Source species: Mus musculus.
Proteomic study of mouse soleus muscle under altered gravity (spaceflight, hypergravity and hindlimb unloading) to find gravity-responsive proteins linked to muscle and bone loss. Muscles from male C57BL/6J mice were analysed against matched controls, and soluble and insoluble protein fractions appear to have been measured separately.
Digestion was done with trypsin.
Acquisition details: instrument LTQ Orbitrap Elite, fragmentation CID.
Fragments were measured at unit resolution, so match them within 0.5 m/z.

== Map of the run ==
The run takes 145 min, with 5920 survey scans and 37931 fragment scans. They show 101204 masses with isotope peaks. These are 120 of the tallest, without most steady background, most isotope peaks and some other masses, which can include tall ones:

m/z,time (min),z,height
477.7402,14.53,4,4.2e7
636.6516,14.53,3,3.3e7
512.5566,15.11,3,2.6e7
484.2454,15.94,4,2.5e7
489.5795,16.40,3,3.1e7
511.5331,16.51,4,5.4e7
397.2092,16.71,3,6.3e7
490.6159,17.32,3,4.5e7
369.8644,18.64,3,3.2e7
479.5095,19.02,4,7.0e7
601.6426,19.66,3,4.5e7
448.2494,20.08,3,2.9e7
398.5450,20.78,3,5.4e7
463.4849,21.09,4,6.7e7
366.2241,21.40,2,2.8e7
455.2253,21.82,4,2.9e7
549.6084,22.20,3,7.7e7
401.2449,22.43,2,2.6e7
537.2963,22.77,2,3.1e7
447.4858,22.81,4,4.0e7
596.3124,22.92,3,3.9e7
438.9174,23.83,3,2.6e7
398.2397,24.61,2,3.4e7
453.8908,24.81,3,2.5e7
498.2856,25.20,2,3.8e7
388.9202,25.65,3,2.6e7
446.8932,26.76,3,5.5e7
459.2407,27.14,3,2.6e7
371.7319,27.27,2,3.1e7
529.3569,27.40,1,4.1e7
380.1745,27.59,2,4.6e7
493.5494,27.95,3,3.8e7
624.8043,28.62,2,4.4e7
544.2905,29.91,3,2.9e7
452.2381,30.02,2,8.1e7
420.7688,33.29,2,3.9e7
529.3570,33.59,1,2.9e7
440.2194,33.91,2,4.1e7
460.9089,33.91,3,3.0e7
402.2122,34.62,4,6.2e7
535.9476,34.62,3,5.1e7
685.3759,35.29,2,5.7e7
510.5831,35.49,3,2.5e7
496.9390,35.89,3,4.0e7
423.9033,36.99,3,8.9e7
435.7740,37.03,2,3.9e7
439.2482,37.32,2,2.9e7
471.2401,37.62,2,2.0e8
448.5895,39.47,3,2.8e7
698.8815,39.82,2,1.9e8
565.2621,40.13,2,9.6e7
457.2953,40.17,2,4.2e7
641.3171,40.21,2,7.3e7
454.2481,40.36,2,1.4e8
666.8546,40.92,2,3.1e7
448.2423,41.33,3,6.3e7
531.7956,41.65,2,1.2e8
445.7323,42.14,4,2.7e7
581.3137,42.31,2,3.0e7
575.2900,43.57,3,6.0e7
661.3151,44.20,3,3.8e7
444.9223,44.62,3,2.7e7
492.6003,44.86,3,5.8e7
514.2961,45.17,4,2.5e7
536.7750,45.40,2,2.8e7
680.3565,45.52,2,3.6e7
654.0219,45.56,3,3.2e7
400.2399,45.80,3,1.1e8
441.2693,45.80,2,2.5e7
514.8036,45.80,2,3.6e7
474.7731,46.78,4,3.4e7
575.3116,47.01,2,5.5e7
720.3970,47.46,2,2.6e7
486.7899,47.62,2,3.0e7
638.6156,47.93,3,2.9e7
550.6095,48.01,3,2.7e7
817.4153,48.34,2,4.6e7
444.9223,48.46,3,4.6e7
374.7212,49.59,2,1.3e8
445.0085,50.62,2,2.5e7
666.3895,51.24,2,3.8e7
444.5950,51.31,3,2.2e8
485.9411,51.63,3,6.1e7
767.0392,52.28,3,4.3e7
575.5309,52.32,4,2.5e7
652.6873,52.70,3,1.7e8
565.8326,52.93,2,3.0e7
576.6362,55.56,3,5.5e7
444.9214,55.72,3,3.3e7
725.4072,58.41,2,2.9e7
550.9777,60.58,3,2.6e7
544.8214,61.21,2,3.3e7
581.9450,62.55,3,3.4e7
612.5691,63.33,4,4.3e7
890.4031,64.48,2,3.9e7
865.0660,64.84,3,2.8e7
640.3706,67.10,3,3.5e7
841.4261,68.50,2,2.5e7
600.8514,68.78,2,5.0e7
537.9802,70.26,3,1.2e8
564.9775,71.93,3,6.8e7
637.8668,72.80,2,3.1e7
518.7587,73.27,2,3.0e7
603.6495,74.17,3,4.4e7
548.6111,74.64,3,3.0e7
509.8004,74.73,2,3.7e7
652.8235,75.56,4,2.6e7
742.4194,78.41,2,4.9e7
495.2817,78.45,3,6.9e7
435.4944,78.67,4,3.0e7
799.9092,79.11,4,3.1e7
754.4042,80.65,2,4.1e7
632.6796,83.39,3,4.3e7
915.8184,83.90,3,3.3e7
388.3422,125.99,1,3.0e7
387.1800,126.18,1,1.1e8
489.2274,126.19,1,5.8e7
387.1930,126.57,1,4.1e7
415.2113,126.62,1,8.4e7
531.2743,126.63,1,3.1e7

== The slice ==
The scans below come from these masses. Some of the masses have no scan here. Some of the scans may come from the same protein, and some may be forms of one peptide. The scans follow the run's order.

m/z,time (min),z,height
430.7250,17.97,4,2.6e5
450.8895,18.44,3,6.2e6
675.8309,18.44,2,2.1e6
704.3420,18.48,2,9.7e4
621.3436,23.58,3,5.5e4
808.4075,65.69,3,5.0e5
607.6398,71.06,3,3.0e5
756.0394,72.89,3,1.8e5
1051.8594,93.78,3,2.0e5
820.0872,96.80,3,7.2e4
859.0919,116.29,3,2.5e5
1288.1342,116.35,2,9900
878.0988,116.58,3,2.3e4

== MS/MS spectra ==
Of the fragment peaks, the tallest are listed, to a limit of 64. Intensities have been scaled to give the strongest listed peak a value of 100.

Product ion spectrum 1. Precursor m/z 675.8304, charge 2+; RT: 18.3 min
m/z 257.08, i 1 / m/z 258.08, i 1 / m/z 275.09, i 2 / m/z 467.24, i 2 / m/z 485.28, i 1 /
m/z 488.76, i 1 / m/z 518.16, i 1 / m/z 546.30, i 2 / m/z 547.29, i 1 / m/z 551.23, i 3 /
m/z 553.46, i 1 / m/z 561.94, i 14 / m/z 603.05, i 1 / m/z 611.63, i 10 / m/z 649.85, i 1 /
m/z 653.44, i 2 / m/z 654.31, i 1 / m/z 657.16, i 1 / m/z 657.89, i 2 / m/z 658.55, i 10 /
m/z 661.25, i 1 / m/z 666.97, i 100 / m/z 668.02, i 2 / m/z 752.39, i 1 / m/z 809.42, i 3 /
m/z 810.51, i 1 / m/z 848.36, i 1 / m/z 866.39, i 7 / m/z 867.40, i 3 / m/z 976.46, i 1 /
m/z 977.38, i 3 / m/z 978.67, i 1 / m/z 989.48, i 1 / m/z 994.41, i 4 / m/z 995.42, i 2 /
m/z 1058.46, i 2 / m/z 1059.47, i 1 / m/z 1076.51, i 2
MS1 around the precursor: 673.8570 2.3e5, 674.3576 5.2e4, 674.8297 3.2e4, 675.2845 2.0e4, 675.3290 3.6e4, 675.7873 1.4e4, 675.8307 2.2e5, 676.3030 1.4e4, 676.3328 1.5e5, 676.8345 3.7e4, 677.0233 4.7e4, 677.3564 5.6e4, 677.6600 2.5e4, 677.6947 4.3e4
What each peak is: [(551.23, "y4"), (809.42, "y6"), (866.39, "y7"), (994.41, "y8"), (561.94, "y9++"), (611.63, "y10++"), (1076.51, "b9"), (977.38, "y8-NH3"), (653.44, "b6-H2O"), (1058.46, "b9-H2O"), (666.97, "precursor-H2O++"), (810.51, "y6 isotope"), (867.40, "y7 isotope"), (995.42, "y8 isotope")]
Top candidate: EVKQGEEFEQK
Certainty: 99%
Protein: Adenylate kinase isoenzyme 1 (Ak1, Q9R0Y5)

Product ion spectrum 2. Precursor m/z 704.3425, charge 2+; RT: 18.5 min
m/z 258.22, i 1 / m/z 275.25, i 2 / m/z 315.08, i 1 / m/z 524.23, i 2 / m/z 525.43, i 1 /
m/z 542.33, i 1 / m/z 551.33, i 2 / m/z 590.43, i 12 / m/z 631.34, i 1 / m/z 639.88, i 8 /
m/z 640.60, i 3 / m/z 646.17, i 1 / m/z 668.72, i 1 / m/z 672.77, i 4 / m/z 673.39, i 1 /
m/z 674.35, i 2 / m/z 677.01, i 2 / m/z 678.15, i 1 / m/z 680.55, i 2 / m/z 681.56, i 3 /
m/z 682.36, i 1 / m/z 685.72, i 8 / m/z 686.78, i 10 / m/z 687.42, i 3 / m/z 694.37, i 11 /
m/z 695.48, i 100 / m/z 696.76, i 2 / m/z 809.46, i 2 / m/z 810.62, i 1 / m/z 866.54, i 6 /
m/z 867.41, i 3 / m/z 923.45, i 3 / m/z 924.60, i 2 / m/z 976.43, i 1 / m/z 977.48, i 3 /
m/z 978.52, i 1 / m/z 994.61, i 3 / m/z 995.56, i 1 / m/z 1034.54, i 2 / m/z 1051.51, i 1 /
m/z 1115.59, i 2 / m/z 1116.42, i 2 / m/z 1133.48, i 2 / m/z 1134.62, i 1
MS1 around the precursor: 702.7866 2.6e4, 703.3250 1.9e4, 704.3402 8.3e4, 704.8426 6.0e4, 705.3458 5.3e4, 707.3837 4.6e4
Relative to scan 1, the neutral mass is about 57.02 Da heavier. Recurring here: that scan's y4, y7 and y8. Shifted by that mass, divided by the ion's charge: that scan's y9++ to 590.43, y10++ to 639.88.
What each peak is: [(275.25, "y2"), (551.33, "y4"), (680.55, "y5"), (866.54, "y7"), (994.61, "y8"), (590.43, "y9++"), (639.88, "y10++"), (977.48, "y8-NH3"), (695.48, "precursor-H2O++"), (867.41, "y7 isotope"), (978.52, "y8-NH3 isotope"), (995.56, "y8 isotope")]
Top candidate: EVK[Carbamidomethyl]QGEEFEQK
Certainty: 70%
Other contenders: something else [30%]
Protein: Adenylate kinase isoenzyme 1 (Ak1, Q9R0Y5), if the peptide is right

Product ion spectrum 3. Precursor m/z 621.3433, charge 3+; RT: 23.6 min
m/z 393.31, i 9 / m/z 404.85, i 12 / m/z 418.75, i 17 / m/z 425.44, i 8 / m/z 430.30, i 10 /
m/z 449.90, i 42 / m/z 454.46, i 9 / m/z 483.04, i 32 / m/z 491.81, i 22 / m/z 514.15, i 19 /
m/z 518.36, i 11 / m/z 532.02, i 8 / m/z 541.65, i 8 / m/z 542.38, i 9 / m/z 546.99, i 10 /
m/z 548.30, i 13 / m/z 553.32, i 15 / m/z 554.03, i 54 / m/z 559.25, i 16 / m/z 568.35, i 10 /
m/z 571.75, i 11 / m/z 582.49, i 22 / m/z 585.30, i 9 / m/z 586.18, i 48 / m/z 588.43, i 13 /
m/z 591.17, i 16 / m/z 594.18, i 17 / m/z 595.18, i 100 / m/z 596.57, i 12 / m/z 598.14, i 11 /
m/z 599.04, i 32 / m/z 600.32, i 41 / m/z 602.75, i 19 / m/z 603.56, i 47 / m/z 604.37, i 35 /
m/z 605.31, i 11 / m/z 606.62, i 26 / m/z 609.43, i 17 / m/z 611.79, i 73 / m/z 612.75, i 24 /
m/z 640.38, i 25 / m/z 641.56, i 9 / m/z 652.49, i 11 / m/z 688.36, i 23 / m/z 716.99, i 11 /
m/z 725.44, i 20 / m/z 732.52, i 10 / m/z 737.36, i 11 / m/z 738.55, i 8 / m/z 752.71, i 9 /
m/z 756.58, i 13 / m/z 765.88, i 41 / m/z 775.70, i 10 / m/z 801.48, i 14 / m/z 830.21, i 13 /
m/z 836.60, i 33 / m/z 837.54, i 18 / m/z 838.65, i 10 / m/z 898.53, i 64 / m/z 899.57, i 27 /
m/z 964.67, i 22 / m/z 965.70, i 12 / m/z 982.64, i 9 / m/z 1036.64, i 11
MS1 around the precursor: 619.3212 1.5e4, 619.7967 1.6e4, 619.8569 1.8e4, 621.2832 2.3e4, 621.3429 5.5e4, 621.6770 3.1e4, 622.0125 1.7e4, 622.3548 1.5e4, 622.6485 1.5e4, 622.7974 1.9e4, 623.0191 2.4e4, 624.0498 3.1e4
What each peak is: [(430.30, "y4"), (559.25, "y5"), (688.36, "y6"), (801.48, "y7"), (898.53, "y8"), (449.90, "y8++"), (611.79, "y11++"), (640.38, "b5"), (737.36, "b6"), (836.60, "b7"), (418.75, "b7++"), (964.67, "b8"), (483.04, "b8++"), (652.49, "b11++"), (716.99, "b12++"), (752.71, "b13++"), (641.56, "b5 isotope"), (837.54, "b7 isotope"), (899.57, "y8 isotope"), (965.70, "b8 isotope")]
Top candidate: RKEPEPVKPLEEAPSR
Certainty: 99%
Protein: Protein phosphatase 1 regulatory subunit 3A (Ppp1r3a, Q99MR9)

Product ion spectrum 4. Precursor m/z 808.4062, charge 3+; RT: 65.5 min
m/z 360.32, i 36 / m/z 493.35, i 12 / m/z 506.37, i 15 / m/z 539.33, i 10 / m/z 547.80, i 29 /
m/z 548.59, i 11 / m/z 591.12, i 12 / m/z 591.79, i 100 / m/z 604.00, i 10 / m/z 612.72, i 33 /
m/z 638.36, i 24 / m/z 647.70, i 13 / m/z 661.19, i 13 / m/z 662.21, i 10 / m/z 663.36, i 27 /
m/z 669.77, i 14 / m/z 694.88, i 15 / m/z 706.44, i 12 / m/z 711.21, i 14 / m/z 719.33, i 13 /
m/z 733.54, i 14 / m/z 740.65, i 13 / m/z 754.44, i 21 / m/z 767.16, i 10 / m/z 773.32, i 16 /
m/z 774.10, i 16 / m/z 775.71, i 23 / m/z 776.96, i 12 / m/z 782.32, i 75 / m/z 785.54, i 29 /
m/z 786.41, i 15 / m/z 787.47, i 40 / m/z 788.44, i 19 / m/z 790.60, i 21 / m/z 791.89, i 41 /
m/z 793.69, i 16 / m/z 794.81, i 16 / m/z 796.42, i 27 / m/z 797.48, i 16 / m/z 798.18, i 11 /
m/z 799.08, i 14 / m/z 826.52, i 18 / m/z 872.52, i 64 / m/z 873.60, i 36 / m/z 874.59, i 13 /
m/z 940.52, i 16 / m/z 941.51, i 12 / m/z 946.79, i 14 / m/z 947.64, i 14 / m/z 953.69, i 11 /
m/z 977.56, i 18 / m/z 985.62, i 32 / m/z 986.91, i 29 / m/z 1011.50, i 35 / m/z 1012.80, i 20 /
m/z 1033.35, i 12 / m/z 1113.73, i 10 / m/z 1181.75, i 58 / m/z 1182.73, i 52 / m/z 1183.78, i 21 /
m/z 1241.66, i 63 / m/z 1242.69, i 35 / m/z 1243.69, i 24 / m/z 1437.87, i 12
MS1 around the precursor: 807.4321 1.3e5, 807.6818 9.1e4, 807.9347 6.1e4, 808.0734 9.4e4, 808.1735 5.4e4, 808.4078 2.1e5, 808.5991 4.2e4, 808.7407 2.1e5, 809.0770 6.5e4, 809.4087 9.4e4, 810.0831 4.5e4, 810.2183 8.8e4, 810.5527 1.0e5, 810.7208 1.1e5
What each peak is: [(591.79, "y9++"), (663.36, "b5"), (826.52, "b6"), (940.52, "b7"), (1011.50, "b8"), (506.37, "b8++"), (1241.66, "b10"), (1437.87, "b12"), (953.69, "y15-H2O++"), (767.16, "b13-H2O++"), (669.77, "b11++ or y16-H2O+++"), (941.51, "b7 isotope"), (1242.69, "b10 isotope")]
Top candidate: RLETYYNATEPVISFYDK[Carboxymethyl]R
Certainty: 35%
Other contenders: something else [65%]
Protein: Adenylate kinase isoenzyme 1 (Ak1, Q9R0Y5), if the peptide is right

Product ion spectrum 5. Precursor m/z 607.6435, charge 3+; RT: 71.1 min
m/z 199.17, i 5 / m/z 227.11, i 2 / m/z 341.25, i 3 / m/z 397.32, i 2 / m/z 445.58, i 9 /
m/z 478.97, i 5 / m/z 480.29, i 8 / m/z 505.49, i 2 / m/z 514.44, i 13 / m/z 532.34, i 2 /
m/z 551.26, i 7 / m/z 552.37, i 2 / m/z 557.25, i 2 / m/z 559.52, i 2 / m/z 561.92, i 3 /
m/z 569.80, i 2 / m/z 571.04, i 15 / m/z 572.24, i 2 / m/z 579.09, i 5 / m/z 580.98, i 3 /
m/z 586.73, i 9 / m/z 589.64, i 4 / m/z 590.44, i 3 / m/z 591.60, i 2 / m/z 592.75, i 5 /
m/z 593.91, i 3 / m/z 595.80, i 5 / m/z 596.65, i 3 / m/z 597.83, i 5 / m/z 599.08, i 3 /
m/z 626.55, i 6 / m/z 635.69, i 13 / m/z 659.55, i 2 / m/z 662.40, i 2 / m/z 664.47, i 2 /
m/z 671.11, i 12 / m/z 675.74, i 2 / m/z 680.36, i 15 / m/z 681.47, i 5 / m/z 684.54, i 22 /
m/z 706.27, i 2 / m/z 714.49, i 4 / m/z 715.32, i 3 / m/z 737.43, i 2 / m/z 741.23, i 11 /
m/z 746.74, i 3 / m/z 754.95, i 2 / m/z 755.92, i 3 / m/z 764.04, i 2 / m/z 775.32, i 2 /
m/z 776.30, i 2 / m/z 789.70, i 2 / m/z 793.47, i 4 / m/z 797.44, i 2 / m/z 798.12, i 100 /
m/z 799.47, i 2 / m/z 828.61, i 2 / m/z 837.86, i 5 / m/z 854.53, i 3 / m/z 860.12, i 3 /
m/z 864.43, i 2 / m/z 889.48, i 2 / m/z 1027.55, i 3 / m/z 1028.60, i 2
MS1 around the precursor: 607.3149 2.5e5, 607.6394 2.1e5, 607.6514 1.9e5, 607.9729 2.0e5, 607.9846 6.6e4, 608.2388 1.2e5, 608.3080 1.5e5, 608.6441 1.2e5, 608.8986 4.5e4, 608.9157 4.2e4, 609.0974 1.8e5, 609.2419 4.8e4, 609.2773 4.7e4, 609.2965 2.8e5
What each peak is: no assignments
Top candidate: unassigned

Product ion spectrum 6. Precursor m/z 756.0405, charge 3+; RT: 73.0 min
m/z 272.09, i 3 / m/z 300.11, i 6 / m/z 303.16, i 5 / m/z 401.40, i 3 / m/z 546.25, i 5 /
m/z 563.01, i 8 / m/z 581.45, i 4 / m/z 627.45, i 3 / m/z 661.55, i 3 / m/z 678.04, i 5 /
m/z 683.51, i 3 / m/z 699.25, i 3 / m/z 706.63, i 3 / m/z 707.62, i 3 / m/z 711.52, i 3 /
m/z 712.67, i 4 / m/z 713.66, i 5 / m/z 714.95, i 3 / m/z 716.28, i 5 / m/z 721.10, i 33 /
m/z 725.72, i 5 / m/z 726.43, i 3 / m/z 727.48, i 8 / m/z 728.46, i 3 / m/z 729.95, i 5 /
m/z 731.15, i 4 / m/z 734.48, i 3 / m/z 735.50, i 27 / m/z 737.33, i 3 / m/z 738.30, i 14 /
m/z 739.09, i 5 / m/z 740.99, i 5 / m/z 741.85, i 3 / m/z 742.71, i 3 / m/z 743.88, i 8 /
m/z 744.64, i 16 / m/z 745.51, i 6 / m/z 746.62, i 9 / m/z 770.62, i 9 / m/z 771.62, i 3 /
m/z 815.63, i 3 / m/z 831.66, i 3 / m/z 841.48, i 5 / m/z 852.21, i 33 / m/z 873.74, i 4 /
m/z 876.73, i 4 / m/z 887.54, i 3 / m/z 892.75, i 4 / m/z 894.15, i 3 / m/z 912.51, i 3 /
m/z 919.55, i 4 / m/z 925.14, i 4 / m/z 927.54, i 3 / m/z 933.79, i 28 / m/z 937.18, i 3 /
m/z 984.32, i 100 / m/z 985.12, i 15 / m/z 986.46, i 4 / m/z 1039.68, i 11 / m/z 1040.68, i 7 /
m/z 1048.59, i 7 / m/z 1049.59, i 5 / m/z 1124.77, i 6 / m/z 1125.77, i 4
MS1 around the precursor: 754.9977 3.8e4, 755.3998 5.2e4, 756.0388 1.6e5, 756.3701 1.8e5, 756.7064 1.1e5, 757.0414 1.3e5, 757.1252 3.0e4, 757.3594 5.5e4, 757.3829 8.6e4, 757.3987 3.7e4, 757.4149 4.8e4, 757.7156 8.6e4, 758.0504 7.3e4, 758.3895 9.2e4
What each peak is: [(581.45, "y4"), (815.63, "y6"), (1124.77, "y9"), (627.45, "y10++"), (678.04, "y11++"), (713.66, "y12++"), (770.62, "y13++"), (852.21, "y14++"), (933.79, "y15++"), (984.32, "y16++"), (1048.59, "y17++"), (300.11, "b2"), (727.48, "b5"), (841.48, "b6"), (912.51, "b7"), (1039.68, "y17-H2O++"), (563.01, "y9++ or b9-H2O++"), (1125.77, "y9 isotope")]
Top candidate: [Carbamidomethyl]-LETYYNATEPVISFYDKR
Certainty: 80%
Other contenders: something else [20%]
Protein: Adenylate kinase isoenzyme 1 (Ak1, Q9R0Y5), if the peptide is right

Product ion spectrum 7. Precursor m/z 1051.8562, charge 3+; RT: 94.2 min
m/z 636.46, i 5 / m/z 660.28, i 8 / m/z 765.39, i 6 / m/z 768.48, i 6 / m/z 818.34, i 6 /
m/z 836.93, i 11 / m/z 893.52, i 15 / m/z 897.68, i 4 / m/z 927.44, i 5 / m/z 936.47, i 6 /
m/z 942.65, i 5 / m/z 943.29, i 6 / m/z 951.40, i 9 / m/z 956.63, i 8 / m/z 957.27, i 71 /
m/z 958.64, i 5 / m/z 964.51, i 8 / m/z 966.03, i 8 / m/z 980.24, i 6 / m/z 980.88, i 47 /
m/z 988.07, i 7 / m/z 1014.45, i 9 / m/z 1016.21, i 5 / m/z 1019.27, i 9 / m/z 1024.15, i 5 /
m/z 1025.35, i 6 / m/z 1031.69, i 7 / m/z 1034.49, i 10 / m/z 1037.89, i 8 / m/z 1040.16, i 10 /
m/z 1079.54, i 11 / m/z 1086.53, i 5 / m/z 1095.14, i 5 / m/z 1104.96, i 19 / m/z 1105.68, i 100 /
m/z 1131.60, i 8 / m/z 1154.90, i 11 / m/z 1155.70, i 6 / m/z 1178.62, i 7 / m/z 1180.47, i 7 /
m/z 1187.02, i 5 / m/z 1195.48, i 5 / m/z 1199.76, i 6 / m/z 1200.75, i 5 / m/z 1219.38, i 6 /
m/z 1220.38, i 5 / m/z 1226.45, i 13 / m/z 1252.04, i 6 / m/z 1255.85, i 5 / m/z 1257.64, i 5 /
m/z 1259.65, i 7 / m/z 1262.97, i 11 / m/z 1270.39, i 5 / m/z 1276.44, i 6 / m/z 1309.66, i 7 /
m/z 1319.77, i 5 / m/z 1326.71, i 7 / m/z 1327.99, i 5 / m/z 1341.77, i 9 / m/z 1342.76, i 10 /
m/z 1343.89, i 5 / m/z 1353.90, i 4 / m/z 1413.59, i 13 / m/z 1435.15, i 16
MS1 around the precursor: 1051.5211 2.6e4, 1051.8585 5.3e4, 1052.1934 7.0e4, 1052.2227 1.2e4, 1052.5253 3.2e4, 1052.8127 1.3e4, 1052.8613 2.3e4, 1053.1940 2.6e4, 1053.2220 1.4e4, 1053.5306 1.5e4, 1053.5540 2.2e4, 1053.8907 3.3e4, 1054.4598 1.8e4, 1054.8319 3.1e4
What each peak is: [(636.46, "y5"), (765.39, "y6"), (893.52, "y8"), (964.51, "y9"), (1079.54, "y10"), (1178.62, "y11"), (1341.77, "y12"), (988.07, "b17++"), (1037.89, "b18++"), (1095.14, "b19++"), (1257.64, "b11-NH3")]
Top candidate: QGEEFEQKIGQPTLLLYVDAGAETMTQR at M+1
Certainty: 60%
Other contenders: something else [40%]
Protein: Adenylate kinase isoenzyme 1 (Ak1, Q9R0Y5), if the peptide is right

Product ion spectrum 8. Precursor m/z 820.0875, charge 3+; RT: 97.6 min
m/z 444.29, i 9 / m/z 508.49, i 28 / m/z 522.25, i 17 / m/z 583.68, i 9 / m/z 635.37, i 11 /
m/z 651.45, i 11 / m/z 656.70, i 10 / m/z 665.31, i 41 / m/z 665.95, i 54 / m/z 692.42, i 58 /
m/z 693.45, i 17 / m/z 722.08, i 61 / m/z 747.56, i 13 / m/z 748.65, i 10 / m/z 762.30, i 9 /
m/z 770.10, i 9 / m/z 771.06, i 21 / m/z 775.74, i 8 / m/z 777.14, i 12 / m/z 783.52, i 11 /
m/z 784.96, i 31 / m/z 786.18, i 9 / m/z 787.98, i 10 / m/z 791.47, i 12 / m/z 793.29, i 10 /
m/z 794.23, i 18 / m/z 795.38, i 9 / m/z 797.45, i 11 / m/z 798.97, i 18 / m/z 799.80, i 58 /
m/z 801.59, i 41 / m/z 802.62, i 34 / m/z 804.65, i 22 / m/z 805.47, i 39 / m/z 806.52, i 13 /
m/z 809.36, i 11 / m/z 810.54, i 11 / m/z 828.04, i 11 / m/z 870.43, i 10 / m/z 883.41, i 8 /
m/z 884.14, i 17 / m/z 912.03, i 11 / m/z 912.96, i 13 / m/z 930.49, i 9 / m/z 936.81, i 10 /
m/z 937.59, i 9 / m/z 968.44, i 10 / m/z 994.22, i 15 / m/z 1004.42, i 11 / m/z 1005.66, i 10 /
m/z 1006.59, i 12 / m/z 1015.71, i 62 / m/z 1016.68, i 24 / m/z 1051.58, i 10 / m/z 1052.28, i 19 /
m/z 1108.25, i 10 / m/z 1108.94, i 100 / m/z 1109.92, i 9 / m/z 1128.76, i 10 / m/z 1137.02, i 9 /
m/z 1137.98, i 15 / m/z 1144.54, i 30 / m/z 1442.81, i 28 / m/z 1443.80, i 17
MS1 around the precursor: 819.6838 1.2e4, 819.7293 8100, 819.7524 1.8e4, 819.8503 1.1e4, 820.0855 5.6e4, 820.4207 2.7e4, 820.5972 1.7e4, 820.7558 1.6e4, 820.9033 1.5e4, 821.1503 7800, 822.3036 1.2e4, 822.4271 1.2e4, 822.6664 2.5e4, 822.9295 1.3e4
What each peak is: no assignments
Top candidate: unidentified

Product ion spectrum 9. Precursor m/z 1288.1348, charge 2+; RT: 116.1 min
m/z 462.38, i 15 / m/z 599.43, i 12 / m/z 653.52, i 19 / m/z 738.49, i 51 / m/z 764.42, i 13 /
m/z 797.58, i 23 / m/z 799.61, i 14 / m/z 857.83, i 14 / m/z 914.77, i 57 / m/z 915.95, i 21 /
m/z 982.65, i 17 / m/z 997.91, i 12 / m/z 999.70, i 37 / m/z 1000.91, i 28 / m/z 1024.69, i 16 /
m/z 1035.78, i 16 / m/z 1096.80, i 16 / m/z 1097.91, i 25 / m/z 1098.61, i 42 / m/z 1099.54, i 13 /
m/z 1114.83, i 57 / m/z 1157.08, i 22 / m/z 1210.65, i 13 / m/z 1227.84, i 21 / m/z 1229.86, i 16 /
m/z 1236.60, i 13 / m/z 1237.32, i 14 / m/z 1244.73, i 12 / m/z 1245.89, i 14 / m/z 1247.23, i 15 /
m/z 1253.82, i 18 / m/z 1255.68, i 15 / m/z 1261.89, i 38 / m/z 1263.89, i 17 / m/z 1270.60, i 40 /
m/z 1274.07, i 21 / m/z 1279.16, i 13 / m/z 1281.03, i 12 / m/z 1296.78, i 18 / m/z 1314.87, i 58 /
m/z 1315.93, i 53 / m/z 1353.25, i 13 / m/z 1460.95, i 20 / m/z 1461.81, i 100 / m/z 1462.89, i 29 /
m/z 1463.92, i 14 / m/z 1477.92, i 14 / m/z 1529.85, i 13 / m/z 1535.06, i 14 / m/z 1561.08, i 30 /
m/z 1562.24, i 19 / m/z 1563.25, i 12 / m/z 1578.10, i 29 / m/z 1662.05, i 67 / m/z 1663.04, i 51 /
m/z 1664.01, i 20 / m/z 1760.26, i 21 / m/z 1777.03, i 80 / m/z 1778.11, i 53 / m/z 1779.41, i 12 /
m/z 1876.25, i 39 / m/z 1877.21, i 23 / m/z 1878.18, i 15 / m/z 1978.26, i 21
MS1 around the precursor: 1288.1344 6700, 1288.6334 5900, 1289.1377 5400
What each peak is: [(462.38, "y4"), (738.49, "y6"), (999.70, "y8"), (1098.61, "y9"), (1227.84, "y10"), (1314.87, "y11"), (1461.81, "y12"), (1561.08, "y13"), (1662.05, "y14"), (1777.03, "y15"), (1876.25, "y16"), (599.43, "b6"), (799.61, "b8"), (914.77, "b9"), (1114.83, "b11"), (1261.89, "b12"), (1477.92, "b14"), (982.65, "y8-NH3"), (1296.78, "y11-H2O"), (997.91, "b10-H2O"), (1096.80, "b11-H2O"), (1097.91, "b11-NH3"), (1244.73, "b12-NH3"), (1460.95, "b14-NH3"), (1279.16, "precursor-H2O++"), (915.95, "b9 isotope"), (1099.54, "y9 isotope"), (1315.93, "y11 isotope"), (1462.89, "y12 isotope"), (1562.24, "y13 isotope"), (1663.04, "y14 isotope"), (1778.11, "y15 isotope"), (1877.21, "y16 isotope")]
Top candidate: KVNAEGTVDTVFSEVC[Carbamidomethyl]TYLDSLK
Certainty: 99%
Protein: Adenylate kinase isoenzyme 1 (Ak1, Q9R0Y5)

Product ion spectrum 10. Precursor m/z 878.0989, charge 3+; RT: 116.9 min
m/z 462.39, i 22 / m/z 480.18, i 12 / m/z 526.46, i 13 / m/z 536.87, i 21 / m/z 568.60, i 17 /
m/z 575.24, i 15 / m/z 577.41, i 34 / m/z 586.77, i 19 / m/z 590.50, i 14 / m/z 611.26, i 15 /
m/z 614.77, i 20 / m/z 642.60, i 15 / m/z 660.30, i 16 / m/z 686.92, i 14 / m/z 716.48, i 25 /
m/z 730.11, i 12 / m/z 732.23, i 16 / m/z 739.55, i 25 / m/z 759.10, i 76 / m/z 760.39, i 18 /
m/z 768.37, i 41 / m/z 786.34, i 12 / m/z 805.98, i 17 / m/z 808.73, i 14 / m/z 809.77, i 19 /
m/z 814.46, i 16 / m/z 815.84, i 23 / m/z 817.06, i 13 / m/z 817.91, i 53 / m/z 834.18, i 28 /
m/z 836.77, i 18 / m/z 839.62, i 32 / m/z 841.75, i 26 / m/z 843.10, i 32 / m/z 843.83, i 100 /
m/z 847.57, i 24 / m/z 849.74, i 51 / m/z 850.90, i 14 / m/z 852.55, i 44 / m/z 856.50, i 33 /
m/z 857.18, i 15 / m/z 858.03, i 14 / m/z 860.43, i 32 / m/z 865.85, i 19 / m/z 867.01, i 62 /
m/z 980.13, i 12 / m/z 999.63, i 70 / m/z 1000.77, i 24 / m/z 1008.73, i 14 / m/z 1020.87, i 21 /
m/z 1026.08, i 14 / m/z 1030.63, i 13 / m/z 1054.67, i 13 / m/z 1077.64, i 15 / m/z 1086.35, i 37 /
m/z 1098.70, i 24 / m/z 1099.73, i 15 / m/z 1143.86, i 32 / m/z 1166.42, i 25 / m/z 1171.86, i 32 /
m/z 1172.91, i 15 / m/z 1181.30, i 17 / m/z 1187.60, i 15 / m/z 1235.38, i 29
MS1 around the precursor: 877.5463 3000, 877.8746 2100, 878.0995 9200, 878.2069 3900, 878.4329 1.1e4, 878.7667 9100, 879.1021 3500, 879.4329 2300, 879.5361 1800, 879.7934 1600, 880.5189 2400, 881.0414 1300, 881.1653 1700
What each peak is: [(462.39, "y4"), (839.62, "y7"), (999.63, "y8"), (1098.70, "y9"), (856.50, "b8"), (536.87, "b10++"), (1171.86, "b11"), (586.77, "b11++"), (660.30, "b12++"), (768.37, "b14++"), (1086.35, "b19++"), (1143.86, "b20++"), (1054.67, "b10-H2O"), (577.41, "b11-H2O++"), (759.10, "b14-H2O++"), (1000.77, "y8 isotope"), (1099.73, "y9 isotope"), (1172.91, "b11 isotope")]
Top candidate: [Carbamidomethyl]-KVNAEGTVDTVFSEVC[Carbamidomethyl]TYLDSLK
Certainty: 35%
Other contenders: K[Carbamidomethyl]VNAEGTVDTVFSEVC[Carbamidomethyl]TYLDSLK [20%]; KVNAE[Carbamidomethyl]GTVDTVFSEVC[Carbamidomethyl]TYLDSLK [10%]; something else [35%]
Protein: Adenylate kinase isoenzyme 1 (Ak1, Q9R0Y5), if the peptide is right

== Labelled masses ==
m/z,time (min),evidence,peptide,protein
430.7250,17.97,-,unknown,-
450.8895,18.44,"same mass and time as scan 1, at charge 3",EVKQGEEFEQK,Ak1
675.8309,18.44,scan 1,EVKQGEEFEQK,Ak1
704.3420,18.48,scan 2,EVK[Carbamidomethyl]QGEEFEQK (uncertain),"Ak1, if the peptide is right"
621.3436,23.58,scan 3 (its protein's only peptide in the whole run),RKEPEPVKPLEEAPSR,Ppp1r3a (rests on one peptide)
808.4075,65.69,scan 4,RLETYYNATEPVISFYDK[Carboxymethyl]R (only a guess),"Ak1, if the peptide is right"
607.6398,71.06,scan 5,unknown,-
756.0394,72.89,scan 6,[Carbamidomethyl]-LETYYNATEPVISFYDKR (uncertain),"Ak1, if the peptide is right"
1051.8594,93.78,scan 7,QGEEFEQKIGQPTLLLYVDAGAETMTQR at M+1 (uncertain),"Ak1, if the peptide is right"
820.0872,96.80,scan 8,unknown,-
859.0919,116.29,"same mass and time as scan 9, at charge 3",KVNAEGTVDTVFSEVC[Carbamidomethyl]TYLDSLK,Ak1
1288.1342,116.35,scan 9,KVNAEGTVDTVFSEVC[Carbamidomethyl]TYLDSLK,Ak1
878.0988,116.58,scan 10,[Carbamidomethyl]-KVNAEGTVDTVFSEVC[Carbamidomethyl]TYLDSLK (only a guess),"Ak1, if the peptide is right"

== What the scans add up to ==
- Scans 1 and 9: 2 peptides of Adenylate kinase isoenzyme 1 (Ak1, Q9R0Y5). These scans cover residues 98-108 and 172-194 of its 194 residues. Scans 2, 4, 6, 7 and 10 may belong here too.